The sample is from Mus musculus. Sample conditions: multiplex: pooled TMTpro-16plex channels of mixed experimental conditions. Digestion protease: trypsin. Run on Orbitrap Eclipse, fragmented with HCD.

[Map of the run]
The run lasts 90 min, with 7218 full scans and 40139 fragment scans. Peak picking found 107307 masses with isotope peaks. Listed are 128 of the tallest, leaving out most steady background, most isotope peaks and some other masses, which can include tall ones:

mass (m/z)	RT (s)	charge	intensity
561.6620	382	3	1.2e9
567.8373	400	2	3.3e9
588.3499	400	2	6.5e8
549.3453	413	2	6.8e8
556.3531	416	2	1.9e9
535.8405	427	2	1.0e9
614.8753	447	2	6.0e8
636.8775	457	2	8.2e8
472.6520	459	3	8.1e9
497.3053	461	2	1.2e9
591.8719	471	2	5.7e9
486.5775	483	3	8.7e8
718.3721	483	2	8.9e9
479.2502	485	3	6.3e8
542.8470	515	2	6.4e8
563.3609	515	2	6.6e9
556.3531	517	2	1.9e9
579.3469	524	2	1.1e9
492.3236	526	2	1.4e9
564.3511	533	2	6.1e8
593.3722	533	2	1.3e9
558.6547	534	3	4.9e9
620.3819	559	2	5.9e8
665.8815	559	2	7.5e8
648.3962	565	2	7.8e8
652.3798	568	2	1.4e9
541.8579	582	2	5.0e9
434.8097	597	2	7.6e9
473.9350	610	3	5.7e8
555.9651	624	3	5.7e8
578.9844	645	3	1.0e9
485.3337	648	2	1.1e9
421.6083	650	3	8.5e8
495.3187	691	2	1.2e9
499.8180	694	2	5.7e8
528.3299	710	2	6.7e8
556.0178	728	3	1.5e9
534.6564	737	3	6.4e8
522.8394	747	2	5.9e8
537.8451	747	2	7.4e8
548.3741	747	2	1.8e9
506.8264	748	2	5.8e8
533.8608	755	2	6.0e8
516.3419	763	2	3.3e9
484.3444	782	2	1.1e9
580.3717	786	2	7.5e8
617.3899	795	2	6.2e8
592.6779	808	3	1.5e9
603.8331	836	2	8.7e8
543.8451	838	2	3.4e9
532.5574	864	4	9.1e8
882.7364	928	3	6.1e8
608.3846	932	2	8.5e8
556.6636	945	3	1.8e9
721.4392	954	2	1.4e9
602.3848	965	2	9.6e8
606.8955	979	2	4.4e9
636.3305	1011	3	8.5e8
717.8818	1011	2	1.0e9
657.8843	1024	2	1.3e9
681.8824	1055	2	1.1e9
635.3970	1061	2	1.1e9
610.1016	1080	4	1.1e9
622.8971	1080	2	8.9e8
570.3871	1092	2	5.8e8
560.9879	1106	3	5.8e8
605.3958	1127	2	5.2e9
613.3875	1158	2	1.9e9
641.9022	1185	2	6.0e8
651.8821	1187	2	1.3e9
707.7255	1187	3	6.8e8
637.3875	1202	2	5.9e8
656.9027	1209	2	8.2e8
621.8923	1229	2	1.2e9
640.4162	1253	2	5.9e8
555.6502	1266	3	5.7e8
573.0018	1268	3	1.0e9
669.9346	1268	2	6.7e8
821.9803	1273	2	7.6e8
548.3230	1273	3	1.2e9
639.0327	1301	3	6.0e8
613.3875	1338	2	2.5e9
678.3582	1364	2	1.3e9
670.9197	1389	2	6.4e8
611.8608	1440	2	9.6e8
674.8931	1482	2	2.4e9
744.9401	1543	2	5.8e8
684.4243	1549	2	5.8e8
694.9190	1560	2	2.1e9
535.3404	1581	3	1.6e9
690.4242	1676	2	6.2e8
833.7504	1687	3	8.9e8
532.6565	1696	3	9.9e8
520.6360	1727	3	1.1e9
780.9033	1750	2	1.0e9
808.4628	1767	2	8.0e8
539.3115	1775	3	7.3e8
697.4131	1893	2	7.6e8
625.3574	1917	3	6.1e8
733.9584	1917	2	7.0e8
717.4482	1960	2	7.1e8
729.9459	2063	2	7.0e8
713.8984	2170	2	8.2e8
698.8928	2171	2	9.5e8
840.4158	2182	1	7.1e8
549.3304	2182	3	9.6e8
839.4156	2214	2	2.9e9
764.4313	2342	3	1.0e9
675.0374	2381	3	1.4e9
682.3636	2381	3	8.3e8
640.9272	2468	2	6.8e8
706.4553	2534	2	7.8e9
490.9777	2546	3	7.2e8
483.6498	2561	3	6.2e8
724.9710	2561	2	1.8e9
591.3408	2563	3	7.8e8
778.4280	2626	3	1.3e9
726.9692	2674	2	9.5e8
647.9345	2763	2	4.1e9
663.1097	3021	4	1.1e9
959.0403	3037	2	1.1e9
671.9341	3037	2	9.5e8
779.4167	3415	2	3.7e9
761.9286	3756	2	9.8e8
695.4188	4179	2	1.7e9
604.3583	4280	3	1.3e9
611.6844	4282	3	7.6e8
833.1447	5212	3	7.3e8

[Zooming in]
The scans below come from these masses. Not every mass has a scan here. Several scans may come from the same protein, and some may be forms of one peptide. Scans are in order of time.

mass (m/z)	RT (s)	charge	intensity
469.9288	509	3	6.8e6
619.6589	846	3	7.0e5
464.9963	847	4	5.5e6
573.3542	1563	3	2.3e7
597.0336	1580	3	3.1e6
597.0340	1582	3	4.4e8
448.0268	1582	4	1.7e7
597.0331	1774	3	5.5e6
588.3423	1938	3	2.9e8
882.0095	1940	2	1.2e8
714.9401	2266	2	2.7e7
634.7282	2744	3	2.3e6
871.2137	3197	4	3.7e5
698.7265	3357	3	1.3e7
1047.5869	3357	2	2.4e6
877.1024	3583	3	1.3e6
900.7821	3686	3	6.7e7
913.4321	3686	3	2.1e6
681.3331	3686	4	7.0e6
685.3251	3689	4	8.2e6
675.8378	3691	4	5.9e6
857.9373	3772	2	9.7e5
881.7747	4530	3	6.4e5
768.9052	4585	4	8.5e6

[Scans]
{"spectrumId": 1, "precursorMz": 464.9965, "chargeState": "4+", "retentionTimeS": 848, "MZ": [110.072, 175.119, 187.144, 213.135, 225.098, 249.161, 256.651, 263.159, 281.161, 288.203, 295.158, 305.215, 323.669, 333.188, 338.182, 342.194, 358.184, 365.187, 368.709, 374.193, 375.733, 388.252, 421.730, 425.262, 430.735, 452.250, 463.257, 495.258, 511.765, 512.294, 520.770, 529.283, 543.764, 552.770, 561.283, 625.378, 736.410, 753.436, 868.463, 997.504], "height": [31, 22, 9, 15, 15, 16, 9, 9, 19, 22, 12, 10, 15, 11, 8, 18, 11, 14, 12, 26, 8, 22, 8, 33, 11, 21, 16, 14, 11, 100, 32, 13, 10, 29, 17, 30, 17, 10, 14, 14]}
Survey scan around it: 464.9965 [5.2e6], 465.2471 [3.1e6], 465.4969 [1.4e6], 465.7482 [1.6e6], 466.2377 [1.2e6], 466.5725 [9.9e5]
Likeliest peptide: [+304.2071]-M[+15.9949]HGTLEDQLSHLR
Confidence: confident
Labelled peaks: 512.294 (y(4)) | 425.262 (y(3)) | 110.072 (imm(H)) | 625.378 (y(5)) | 552.770 (b(7) 2+) | 374.193 (b(4) 2+) | 175.119 (y(1)) | 288.203 (y(2)) | 452.250 (b(1)) | 736.410 (y(6)-NH3) | 323.669 (b(3) 2+) | 213.135 (y(3) 2+) | 225.098 (int SH) | 997.504 (y(8)) | 868.463 (y(7)) | 365.187 (b(4)-H2O 2+) | 495.258 (b(6) 2+) | 295.158 (b(2) 2+) | 368.709 (y(6)-NH3 2+) | 430.735 (b(5) 2+) | 305.215 (cleaved tag) | 753.436 (y(6)) | 543.764 (b(7)-H2O 2+) | 256.651 (y(4) 2+) | 338.182 (int LSH) | 421.730 (b(5)-H2O 2+)

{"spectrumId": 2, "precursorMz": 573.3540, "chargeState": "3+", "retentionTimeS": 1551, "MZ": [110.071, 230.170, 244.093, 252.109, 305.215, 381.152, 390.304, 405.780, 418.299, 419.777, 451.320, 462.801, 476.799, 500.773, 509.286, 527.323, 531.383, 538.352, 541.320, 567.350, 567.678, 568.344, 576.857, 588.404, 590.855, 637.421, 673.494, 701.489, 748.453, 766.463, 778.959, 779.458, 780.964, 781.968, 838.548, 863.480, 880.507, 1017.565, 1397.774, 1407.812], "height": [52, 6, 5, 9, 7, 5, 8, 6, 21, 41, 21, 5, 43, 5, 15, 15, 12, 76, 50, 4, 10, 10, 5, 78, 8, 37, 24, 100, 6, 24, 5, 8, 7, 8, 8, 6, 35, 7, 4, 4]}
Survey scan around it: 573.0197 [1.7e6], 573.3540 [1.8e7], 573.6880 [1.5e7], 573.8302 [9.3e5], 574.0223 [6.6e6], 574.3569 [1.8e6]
Likeliest peptide: [+304.2071]-ILGIHNEVSK[+304.2071]
Confidence: confident
Labelled peaks: 701.489 (b(4)) | 588.404 (b(3)) | 538.352 (y(2)) | 110.071 (imm(H)) | 541.320 (b(7) 2+) | 476.799 (b(6) 2+) | 419.777 (b(5) 2+) | 637.421 (y(3)) | 880.507 (y(5)) | 766.463 (y(4)) | 673.494 (a(4)) | 418.299 (b(1)) | 451.320 (y(1)) | 509.286 (y(6) 2+) | 531.383 (b(2)) | 567.678 (precursor-NH3 3+) | 252.109 (int HN) | 838.548 (b(5)) | 390.304 (a(1)) | 590.855 (b(8) 2+) | 1017.565 (y(6)) | 305.215 (cleaved tag) | 748.453 (y(4)-H2O) | 863.480 (y(5)-NH3) | 381.152 (int HNE) | 244.093 (int NE) | 500.773 (y(6)-NH3 2+) | 567.350 (precursor-H2O 3+)

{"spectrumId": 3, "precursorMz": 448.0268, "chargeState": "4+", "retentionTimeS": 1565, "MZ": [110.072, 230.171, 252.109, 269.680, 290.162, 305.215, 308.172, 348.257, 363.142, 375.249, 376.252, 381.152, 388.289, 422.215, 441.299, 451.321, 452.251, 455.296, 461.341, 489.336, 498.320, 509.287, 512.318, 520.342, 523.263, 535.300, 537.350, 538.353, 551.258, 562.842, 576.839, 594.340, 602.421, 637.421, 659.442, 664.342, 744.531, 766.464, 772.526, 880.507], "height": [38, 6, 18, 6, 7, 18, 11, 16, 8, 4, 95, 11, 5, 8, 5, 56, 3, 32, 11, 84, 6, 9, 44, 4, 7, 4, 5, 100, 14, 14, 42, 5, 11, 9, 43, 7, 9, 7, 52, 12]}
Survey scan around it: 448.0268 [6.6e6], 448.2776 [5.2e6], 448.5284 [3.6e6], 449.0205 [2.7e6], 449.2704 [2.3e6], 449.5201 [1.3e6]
Against scan 2, the neutral mass is about 71.04 Da heavier. The peaks in common include that scan's y(1), y(2), y(3), y(4), y(5) and y(6) 2+. Moved by the same mass, divided by the ion's charge: that scan's b(1) to 489.336 (b(2) here), b(2) to 602.421 (b(3) here), b(3) to 659.442 (b(4) here), b(4) to 772.526 (b(5) here), b(5) 2+ to 455.296 (b(6) 2+ here).
Likeliest peptide: [+304.2071]-AILGIHNEVSK[+304.2071]
Confidence: confident
Labelled peaks: 538.353 (y(2)) | 376.252 (b(1)) | 489.336 (b(2)) | 451.321 (y(1)) | 772.526 (b(5)) | 512.318 (b(7) 2+) | 659.442 (b(4)) | 576.839 (b(8) 2+) | 110.072 (imm(H)) | 455.296 (b(6) 2+) | 305.215 (cleaved tag) | 252.109 (int HN) | 348.257 (a(1)) | 880.507 (y(5)) | 381.152 (int HNE) | 461.341 (a(2)) | 308.172 (int GIH) | 602.421 (b(3)) | 637.421 (y(3)) | 509.287 (y(6) 2+) | 744.531 (a(5)) | 422.215 (int GIHN) | 363.142 (int HNE-H2O) | 766.464 (y(4)) | 269.680 (y(2) 2+) | 594.340 (y(8) 2+) | 520.342 (y(2)-H2O)

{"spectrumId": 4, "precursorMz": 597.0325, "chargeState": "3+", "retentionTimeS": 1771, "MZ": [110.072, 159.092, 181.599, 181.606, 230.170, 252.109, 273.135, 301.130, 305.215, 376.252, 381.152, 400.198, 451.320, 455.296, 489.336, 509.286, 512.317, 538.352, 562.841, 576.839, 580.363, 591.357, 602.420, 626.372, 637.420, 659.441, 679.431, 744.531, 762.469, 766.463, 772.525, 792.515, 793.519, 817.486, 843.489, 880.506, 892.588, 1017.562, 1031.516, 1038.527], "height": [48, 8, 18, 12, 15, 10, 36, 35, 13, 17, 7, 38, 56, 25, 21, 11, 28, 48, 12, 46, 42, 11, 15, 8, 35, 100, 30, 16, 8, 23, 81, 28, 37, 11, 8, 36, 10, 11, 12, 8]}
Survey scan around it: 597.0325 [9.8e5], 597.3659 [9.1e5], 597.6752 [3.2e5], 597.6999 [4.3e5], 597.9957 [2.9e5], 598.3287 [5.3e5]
Same neutral mass as scan 3, at another charge, but 3 min later. Recurring here: that scan's b(7) 2+, b(8) 2+, y(1), y(2), y(3), y(4), y(5) and y(6) 2+.
Likeliest peptide: [+304.2071]-AILGIHNEVSK[+304.2071]
Confidence: confident
Labelled peaks: 659.441 (b(4)) | 772.525 (b(5)) | 451.320 (y(1)) | 110.072 (imm(H)) | 538.352 (y(2)) | 576.839 (b(8) 2+) | 880.506 (y(5)) | 637.420 (y(3)) | 512.317 (b(7) 2+) | 455.296 (b(6) 2+) | 766.463 (y(4)) | 489.336 (b(2)) | 376.252 (b(1)) | 744.531 (a(5)) | 602.420 (b(3)) | 305.215 (cleaved tag) | 591.357 (precursor-NH3 3+) | 1017.562 (y(6)) | 509.286 (y(6) 2+) | 252.109 (int HN) | 626.372 (b(9) 2+) | 381.152 (int HNE)

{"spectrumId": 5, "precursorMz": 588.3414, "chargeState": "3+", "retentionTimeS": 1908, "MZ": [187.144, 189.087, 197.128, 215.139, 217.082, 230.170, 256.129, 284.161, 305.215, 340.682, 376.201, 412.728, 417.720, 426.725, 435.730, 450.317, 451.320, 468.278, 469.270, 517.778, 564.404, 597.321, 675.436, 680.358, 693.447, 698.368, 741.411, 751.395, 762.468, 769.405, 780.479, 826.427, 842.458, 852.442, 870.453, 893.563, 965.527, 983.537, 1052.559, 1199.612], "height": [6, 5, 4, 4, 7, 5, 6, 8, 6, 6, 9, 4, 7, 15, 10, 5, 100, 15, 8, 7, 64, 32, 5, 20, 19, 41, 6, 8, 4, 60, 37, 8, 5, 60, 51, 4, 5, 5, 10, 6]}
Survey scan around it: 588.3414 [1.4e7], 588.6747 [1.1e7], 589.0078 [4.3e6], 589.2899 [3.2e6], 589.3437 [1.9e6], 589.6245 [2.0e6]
Likeliest peptide: [+304.2071]-YETATLSEIK[+304.2071]
Confidence: confident
Labelled peaks: 451.320 (y(1)) | 564.404 (y(2)) | 852.442 (b(5)-H2O) | 769.405 (b(4)) | 870.453 (b(5)) | 698.368 (b(3)) | 780.479 (y(4)) | 597.321 (b(2)) | 680.358 (b(3)-H2O) | 693.447 (y(3)) | 468.278 (b(1)) | 1052.559 (b(7)-H2O) | 751.395 (b(4)-H2O) | 217.082 (int SE) | 305.215 (cleaved tag) | 741.411 (a(4)) | 187.144 (int TL-CO) | 1199.612 (b(8)) | 983.537 (b(6)) | 675.436 (y(3)-H2O) | 965.527 (b(6)-H2O) | 189.087 (int SE-CO) | 842.458 (a(5)) | 893.563 (y(5)) | 197.128 (int TL-H2O) | 762.468 (y(4)-H2O) | 215.139 (int TL)

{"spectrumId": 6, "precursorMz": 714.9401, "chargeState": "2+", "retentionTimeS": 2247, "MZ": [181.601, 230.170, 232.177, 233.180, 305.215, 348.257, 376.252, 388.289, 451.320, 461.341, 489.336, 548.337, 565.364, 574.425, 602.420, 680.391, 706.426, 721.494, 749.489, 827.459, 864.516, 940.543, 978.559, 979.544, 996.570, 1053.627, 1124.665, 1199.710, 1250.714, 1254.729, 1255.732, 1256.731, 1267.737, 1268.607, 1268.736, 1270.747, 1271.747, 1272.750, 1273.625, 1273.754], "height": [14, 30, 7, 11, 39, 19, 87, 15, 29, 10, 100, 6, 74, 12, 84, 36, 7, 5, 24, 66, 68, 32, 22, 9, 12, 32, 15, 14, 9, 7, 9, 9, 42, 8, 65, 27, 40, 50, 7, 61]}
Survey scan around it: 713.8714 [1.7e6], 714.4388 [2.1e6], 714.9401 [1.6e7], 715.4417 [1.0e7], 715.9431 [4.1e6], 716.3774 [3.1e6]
Likeliest peptide: [+304.2071]-ALIFDNK[+304.2071]
Confidence: confident
Labelled peaks: 489.336 (b(2)) | 376.252 (b(1)) | 602.420 (b(3)) | 565.364 (y(2)) | 864.516 (b(5)) | 827.459 (y(4)) | 305.215 (cleaved tag) | 680.391 (y(3)) | 940.543 (y(5)) | 1053.627 (y(6)) | 451.320 (y(1)) | 749.489 (b(4)) | 978.559 (b(6)) | 348.257 (a(1)) | 574.425 (a(3)) | 461.341 (a(2)) | 706.426 (precursor-NH3 2+) | 548.337 (y(2)-NH3) | 721.494 (a(4))

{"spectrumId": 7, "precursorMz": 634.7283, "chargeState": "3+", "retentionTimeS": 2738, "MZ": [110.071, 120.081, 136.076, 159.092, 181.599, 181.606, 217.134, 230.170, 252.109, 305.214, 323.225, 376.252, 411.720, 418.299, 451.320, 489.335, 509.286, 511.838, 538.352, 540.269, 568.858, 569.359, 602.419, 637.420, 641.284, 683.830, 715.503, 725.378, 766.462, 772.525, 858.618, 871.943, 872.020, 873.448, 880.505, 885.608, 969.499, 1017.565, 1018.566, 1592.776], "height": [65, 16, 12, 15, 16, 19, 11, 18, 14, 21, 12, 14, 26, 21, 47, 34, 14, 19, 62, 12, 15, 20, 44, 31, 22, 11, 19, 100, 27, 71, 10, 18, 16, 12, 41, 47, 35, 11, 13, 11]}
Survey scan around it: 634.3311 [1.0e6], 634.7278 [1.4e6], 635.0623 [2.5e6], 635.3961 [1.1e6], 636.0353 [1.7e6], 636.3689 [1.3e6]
Against scan 3, the neutral mass is about 113.08 Da heavier. The peaks in common include scan 3's y(1), y(2), y(3), y(4), y(5) and y(6) 2+. Moved by the same mass: scan 3's b(1) to 489.335 (b(2) here), b(2) to 602.419 (b(3) here), b(3) to 715.503 (b(4) here), b(4) to 772.525 (b(5) here), b(5) to 885.608 (b(6) here).
Likeliest peptide: [+304.2071]-LAILGIHNEVSK[+304.2071]
Confidence: confident
Labelled peaks: 772.525 (b(5)) | 110.071 (imm(H)) | 538.352 (y(2)) | 885.608 (b(6)) | 451.320 (y(1)) | 602.419 (b(3)) | 880.505 (y(5)) | 489.335 (b(2)) | 637.420 (y(3)) | 766.462 (y(4)) | 305.214 (cleaved tag) | 418.299 (b(1)) | 569.359 (b(8) 2+ iso1) | 715.503 (b(4)) | 511.838 (b(7) 2+) | 568.858 (b(8) 2+) | 509.286 (y(6) 2+) | 252.109 (int HN) | 1018.566 (y(6) iso1) | 1017.565 (y(6))

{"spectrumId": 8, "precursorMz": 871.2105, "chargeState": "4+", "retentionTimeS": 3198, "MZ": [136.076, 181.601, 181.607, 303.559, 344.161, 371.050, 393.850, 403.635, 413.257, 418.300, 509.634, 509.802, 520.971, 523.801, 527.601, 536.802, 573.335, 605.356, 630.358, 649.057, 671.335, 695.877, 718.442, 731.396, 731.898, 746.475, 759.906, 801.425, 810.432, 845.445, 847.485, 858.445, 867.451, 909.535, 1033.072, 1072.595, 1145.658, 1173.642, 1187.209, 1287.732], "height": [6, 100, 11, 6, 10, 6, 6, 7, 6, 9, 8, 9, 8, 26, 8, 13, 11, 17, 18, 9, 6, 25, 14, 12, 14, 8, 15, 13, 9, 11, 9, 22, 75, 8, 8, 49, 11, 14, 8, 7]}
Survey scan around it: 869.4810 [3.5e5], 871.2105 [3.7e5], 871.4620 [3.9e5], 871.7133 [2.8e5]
Likeliest peptide: [+304.2071]-IVQTYHVNMAGTNPYTTITPQEIN[-17.0265]GK[+304.2071]
Confidence: leaning
Labelled peaks: 867.451 (b(13) 2+) | 1072.595 (y(7)) | 523.801 (b(6) 2+) | 695.877 (b(9) 2+) | 858.445 (y(21) 3+) | 630.358 (b(8) 2+) | 605.356 (y(3)) | 759.906 (b(11) 2+) | 718.442 (y(4)) | 731.898 (b(10) 2+ iso1) | 1173.642 (y(8)) | 801.425 (b(12)-H2O 2+) | 536.802 (y(7) 2+) | 731.396 (b(10) 2+) | 573.335 (b(7) 2+) | 1145.658 (b(7)) | 810.432 (b(12) 2+) | 418.300 (b(1)) | 847.485 (y(5)) | 909.535 (b(5)) | 746.475 (b(4)) | 136.076 (imm(Y))

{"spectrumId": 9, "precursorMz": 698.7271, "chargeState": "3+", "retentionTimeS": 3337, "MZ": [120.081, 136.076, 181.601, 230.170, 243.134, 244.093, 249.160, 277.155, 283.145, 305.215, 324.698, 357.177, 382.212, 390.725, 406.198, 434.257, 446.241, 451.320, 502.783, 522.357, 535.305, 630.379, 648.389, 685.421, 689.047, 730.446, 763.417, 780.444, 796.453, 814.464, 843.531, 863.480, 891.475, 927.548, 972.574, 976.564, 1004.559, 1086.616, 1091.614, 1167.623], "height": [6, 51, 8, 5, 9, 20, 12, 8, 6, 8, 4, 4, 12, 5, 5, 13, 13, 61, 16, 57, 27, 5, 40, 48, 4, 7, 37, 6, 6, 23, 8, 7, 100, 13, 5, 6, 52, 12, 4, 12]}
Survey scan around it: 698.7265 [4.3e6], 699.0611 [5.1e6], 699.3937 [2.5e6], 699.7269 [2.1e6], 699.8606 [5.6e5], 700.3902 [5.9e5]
Likeliest peptide: [+304.2071]-ETIDQLYLEYAK[+304.2071]
Confidence: confident
Labelled peaks: 891.475 (b(5)) | 451.320 (y(1)) | 522.357 (y(2)) | 1004.559 (b(6)) | 136.076 (imm(Y)) | 685.421 (y(3)) | 648.389 (b(3)) | 763.417 (b(4)) | 535.305 (b(2)) | 814.464 (y(4)) | 244.093 (int DQ) | 927.548 (y(5)) | 434.257 (b(1)) | 1167.623 (b(7)) | 249.160 (int LY-CO) | 243.134 (int LE) | 277.155 (int LY) | 305.215 (cleaved tag) | 863.480 (a(5)) | 976.564 (a(6)) | 796.453 (y(4)-H2O) | 780.444 (y(10) 2+) | 406.198 (int YLE) | 630.379 (b(3)-H2O) | 357.177 (int IDQ)

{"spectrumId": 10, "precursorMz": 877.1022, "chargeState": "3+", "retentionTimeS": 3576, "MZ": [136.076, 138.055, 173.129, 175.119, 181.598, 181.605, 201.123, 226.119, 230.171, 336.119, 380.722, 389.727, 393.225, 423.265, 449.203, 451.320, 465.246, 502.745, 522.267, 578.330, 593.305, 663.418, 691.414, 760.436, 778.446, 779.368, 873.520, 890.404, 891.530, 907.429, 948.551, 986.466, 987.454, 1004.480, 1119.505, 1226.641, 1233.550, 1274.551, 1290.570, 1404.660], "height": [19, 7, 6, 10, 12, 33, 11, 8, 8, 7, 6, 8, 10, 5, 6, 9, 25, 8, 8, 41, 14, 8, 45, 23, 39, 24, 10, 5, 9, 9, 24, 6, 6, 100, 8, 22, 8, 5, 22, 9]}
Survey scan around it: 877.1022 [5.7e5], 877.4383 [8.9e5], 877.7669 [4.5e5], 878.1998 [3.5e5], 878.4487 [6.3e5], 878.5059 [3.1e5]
Likeliest peptide: [+304.2071]-C[+57.0215]LISLGYDIGNDPQGEAEFAR
Confidence: confident
Labelled peaks: 1004.480 (y(9)) | 691.414 (b(3)) | 578.330 (b(2)) | 778.446 (b(4)) | 465.246 (b(1)) | 948.551 (b(6)) | 779.368 (y(7)) | 760.436 (b(4)-H2O) | 1226.641 (b(8)) | 1290.570 (y(12)) | 136.076 (imm(Y)) | 593.305 (y(5)) | 201.123 (int IS) | 175.119 (y(1)) | 873.520 (b(5)-H2O) | 393.225 (y(3)) | 907.429 (y(8)) | 891.530 (b(5)) | 1233.550 (y(11)) | 1119.505 (y(10)) | 522.267 (y(4)) | 226.119 (int PQ) | 663.418 (a(3)) | 502.745 (y(9) 2+) | 336.119 (int GYD) | 173.129 (int IS-CO) | 986.466 (y(9)-H2O) | 449.203 (int LGYD) | 987.454 (y(9)-NH3) | 890.404 (y(8)-NH3)

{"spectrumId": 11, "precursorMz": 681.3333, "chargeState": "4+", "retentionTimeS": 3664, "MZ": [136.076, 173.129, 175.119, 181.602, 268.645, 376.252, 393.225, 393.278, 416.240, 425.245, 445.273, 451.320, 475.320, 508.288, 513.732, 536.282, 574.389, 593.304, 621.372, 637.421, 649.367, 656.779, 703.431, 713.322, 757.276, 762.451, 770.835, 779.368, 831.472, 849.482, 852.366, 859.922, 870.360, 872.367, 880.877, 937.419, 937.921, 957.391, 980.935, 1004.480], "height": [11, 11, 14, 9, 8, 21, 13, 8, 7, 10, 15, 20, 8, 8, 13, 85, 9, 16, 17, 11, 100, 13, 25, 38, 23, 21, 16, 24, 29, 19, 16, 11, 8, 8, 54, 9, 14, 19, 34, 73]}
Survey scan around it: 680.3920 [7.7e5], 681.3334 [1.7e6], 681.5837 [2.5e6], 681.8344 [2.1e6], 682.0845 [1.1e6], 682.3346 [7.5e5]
Likeliest peptide: no confident match

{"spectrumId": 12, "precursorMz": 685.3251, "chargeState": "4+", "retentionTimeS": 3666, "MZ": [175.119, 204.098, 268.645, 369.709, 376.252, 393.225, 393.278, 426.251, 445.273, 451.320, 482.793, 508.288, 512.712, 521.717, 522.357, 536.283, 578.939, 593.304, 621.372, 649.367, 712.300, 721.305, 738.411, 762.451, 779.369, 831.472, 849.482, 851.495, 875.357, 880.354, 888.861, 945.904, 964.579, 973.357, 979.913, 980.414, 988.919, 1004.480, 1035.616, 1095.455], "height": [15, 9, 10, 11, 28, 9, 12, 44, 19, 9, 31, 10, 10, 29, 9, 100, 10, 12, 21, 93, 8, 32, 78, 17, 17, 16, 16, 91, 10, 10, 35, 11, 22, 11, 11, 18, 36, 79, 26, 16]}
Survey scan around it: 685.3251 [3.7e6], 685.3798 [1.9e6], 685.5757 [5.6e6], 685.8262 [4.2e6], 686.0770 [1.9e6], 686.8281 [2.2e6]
Relative to scan 10, the neutral mass is about 108.99 Da heavier. Shared peaks include that scan's y(1), y(3), y(5), y(7) and y(9).
Likeliest peptide: [+304.2071]-AC[+57.0215]LISLGYDIGNDPQGEAEFAR plus a calcium ion in place of two protons (+37.947 Da), site not determined
Confidence: fairly confident
Labelled peaks: 536.283 (b(2)) | 649.367 (b(3)) | 1004.480 (y(9)) | 988.919 (y(18) 2+) | 888.861 (y(16) 2+) | 721.305 (y(13) 2+) | 376.252 (b(1)) | 621.372 (a(3)) | 980.414 (y(18)-NH3 2+) | 762.451 (b(4)) | 779.369 (y(7)) | 849.482 (b(5)) | 831.472 (b(5)-H2O) | 175.119 (y(1)) | 593.304 (y(5)) | 979.913 (y(18)-H2O 2+) | 508.288 (a(2)) | 880.354 (y(16)-NH3 2+) | 393.225 (y(3)) | 712.300 (y(13)-H2O 2+)

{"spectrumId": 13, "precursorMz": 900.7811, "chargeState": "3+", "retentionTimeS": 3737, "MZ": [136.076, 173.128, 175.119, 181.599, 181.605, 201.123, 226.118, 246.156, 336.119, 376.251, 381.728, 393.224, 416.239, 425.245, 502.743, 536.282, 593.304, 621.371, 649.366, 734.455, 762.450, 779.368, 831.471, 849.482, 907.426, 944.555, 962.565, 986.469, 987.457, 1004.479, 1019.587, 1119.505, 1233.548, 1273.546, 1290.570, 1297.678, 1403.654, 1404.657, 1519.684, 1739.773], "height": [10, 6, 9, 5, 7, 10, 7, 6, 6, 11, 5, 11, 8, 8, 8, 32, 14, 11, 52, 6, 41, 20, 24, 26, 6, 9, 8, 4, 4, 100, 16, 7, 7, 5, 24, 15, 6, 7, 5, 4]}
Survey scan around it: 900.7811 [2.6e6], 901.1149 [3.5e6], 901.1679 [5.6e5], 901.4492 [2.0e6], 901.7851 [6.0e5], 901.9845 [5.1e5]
Compared with scan 12, this peptide measures about 37.95 Da lighter. Shared peaks include scan 12's b(3), b(4), b(5), y(1), y(3), y(5), y(7) and y(9).
Likeliest peptide: [+304.2071]-AC[+57.0215]LISLGYDIGNDPQGEAEFAR
Confidence: confident
Labelled peaks: 1004.479 (y(9)) | 649.366 (b(3)) | 762.450 (b(4)) | 536.282 (b(2)) | 849.482 (b(5)) | 831.471 (b(5)-H2O) | 1290.570 (y(12)) | 779.368 (y(7)) | 1019.587 (b(7)) | 1297.678 (b(9)) | 593.304 (y(5)) | 376.251 (b(1)) | 621.371 (a(3)) | 393.224 (y(3)) | 201.123 (int IS) | 136.076 (imm(Y)) | 175.119 (y(1)) | 944.555 (b(6)-H2O) | 962.565 (b(6)) | 502.743 (y(9) 2+) | 1119.505 (y(10)) | 1404.657 (y(13) iso1) | 226.118 (int PQ) | 1233.548 (y(11)) | 907.426 (y(8)) | 1403.654 (y(13)) | 336.119 (int GYD) | 246.156 (y(2)) | 173.128 (int IS-CO) | 734.455 (a(4)) | 1273.546 (y(12)-NH3) | 987.457 (y(9)-NH3) | 986.469 (y(9)-H2O)

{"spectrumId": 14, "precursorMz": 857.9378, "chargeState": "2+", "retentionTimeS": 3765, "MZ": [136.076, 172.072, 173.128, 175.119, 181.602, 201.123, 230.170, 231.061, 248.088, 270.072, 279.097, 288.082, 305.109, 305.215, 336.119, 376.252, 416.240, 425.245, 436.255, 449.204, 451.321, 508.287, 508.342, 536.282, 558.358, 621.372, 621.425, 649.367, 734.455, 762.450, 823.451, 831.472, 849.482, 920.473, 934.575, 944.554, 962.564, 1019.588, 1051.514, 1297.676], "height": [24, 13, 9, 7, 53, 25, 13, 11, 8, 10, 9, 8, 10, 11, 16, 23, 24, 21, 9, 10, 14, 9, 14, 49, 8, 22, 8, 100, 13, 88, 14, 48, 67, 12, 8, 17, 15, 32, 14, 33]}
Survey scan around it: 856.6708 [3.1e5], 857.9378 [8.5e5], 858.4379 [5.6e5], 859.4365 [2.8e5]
Against scan 13, this peptide measures about 985.46 Da lighter. The peaks in common include scan 13's b(1), b(2), b(3), b(4), b(5), b(6), b(7) and b(9). Shifted by that mass: that scan's y(11) to 248.088 (y(2) here), y(12) to 305.109 (y(3) here).
Likeliest peptide: [+304.2071]-AC[+57.0215]LISLGYDIGND
Confidence: confident
Labelled peaks: 649.367 (b(3)) | 762.450 (b(4)) | 849.482 (b(5)) | 536.282 (b(2)) | 831.472 (b(5)-H2O) | 1297.676 (b(9)) | 1019.588 (b(7)) | 201.123 (int IS) | 136.076 (imm(Y)) | 376.252 (b(1)) | 621.372 (a(3)) | 944.554 (b(6)-H2O) | 336.119 (int GYD) | 962.564 (b(6)) | 734.455 (a(4)) | 172.072 (int GN) | 305.215 (cleaved tag) | 231.061 (y(2)-NH3) | 449.204 (int LGYD) | 305.109 (y(3)) | 508.287 (a(2)) | 279.097 (int YD) | 173.128 (int IS-CO) | 288.082 (y(3)-NH3) | 248.088 (y(2)) | 934.575 (a(6))

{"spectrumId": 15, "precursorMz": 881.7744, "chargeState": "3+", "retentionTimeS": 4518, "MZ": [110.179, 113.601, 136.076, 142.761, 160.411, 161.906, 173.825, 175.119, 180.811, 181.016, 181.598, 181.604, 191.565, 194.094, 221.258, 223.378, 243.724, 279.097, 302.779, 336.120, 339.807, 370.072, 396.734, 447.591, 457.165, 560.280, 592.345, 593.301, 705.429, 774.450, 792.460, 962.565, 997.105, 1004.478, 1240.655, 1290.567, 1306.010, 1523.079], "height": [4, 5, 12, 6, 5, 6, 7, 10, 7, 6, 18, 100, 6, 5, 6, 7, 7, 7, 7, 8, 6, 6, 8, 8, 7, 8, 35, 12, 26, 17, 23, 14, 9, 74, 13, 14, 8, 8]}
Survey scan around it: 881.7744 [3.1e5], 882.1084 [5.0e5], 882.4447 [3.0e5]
Against scan 13, the neutral mass is about 57.02 Da lighter. The peaks in common include that scan's y(1), y(5), y(9) and y(12). Moved by the same mass: scan 13's b(3) to 592.345, b(4) to 705.429, b(5) to 792.460, b(7) to 962.565, b(9) to 1240.655.
Likeliest peptide: [+304.2071]-ACLISLGYDIGNDPQGEAEFAR
Confidence: fairly confident
Labelled peaks: 1004.478 (y(9)) | 592.345 (b(3)) | 705.429 (b(4)) | 792.460 (b(5)) | 774.450 (b(5)-H2O) | 1290.567 (y(12)) | 962.565 (b(7)) | 1240.655 (b(9)) | 136.076 (imm(Y)) | 593.301 (y(5)) | 175.119 (y(1)) | 336.120 (int GYD) | 279.097 (int YD)

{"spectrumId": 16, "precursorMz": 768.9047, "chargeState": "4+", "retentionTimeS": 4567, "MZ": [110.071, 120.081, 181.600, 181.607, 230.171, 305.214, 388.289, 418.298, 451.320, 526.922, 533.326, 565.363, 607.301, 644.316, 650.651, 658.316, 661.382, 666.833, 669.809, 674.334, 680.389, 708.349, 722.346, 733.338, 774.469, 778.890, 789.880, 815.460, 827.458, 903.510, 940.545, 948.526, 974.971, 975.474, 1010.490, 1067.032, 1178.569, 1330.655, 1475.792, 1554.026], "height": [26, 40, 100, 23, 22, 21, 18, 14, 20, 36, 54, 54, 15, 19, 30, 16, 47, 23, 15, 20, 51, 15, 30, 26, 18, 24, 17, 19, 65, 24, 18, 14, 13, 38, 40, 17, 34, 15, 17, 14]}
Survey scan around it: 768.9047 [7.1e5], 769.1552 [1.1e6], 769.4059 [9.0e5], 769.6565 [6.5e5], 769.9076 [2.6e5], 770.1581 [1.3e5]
Against scan 6, this peptide measures about 1643.72 Da heavier. Shared peaks include that scan's y(1), y(2), y(3), y(4) and y(5).
Likeliest peptide: [+304.2071]-IDQLEC[+57.0215]DHQLIQEALIFDNK[+304.2071] + a sodium ion in place of a proton (+21.982 Da) (site open)
Confidence: fairly confident
Labelled peaks: 827.458 (y(4)) | 565.363 (y(2)) | 533.326 (b(2)) | 680.389 (y(3)) | 661.382 (b(3)) | 1010.490 (b(14) 2+) | 120.081 (imm(F)) | 1178.569 (b(7)) | 722.346 (b(9) 2+) | 110.071 (imm(H)) | 778.890 (b(10) 2+) | 903.510 (b(5)) | 305.214 (cleaved tag) | 451.320 (y(1)) | 815.460 (y(11) 2+) | 774.469 (b(4)) | 940.545 (y(5)) | 1067.032 (b(15) 2+) | 658.316 (b(8) 2+) | 418.298 (b(1)) | 974.971 (b(13) 2+)

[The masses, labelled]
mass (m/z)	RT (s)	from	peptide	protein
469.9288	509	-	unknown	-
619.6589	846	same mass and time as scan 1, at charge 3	[+304.2071]-M[+15.9949]HGTLEDQLSHLR	Actn1
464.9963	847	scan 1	[+304.2071]-M[+15.9949]HGTLEDQLSHLR	Actn1
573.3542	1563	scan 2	[+304.2071]-ILGIHNEVSK[+304.2071]	Actn1
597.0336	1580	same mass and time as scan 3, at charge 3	[+304.2071]-AILGIHNEVSK[+304.2071]	Actn1
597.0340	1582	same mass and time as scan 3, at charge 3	[+304.2071]-AILGIHNEVSK[+304.2071]	Actn1
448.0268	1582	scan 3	[+304.2071]-AILGIHNEVSK[+304.2071]	Actn1
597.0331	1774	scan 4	[+304.2071]-AILGIHNEVSK[+304.2071]	Actn1
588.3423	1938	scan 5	[+304.2071]-YETATLSEIK[+304.2071]	Actn1
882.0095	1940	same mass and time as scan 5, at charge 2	[+304.2071]-YETATLSEIK[+304.2071]	Actn1
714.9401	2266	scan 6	[+304.2071]-ALIFDNK[+304.2071]	Actn1 (or a close relative)
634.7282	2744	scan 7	[+304.2071]-LAILGIHNEVSK[+304.2071]	Actn1
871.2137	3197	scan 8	[+304.2071]-IVQTYHVNMAGTNPYTTITPQEIN[-17.0265]GK[+304.2071] (uncertain)	Actn1, if the peptide is right
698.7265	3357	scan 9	[+304.2071]-ETIDQLYLEYAK[+304.2071]	Actn1
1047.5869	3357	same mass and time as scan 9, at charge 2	[+304.2071]-ETIDQLYLEYAK[+304.2071]	Actn1
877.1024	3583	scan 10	[+304.2071]-C[+57.0215]LISLGYDIGNDPQGEAEFAR	Actn1
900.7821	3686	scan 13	[+304.2071]-AC[+57.0215]LISLGYDIGNDPQGEAEFAR	Actn1
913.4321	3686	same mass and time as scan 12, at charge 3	[+304.2071]-AC[+57.0215]LISLGYDIGNDPQGEAEFAR + a calcium ion in place of two protons (+37.947 Da) (site open)	Actn1
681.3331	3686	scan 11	unknown	-
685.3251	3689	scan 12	[+304.2071]-AC[+57.0215]LISLGYDIGNDPQGEAEFAR, carrying a calcium ion in place of two protons (+37.947 Da) at an undetermined site	Actn1
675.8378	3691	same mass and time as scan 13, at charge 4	[+304.2071]-AC[+57.0215]LISLGYDIGNDPQGEAEFAR	Actn1
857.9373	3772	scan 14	[+304.2071]-AC[+57.0215]LISLGYDIGND	Actn1
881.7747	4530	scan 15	[+304.2071]-ACLISLGYDIGNDPQGEAEFAR	Actn1
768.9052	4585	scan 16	[+304.2071]-IDQLEC[+57.0215]DHQLIQEALIFDNK[+304.2071] + a sodium ion in place of a proton (+21.982 Da) (site open)	Actn1

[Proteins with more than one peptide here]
- Scans 1, 2, 3, 4, 5, 6, 7, 9, 10, 12, 13, 14, 15 and 16: 11 peptides of Alpha-actinin-1 (Actn1, Q7TPR4). These scans cover residues 422-431, 505-516, 566-577, 660-672, 685-704 and 773-794 of its 892 residues. 1 of the peptides could also come from a close relative. Scan 8 may belong here too.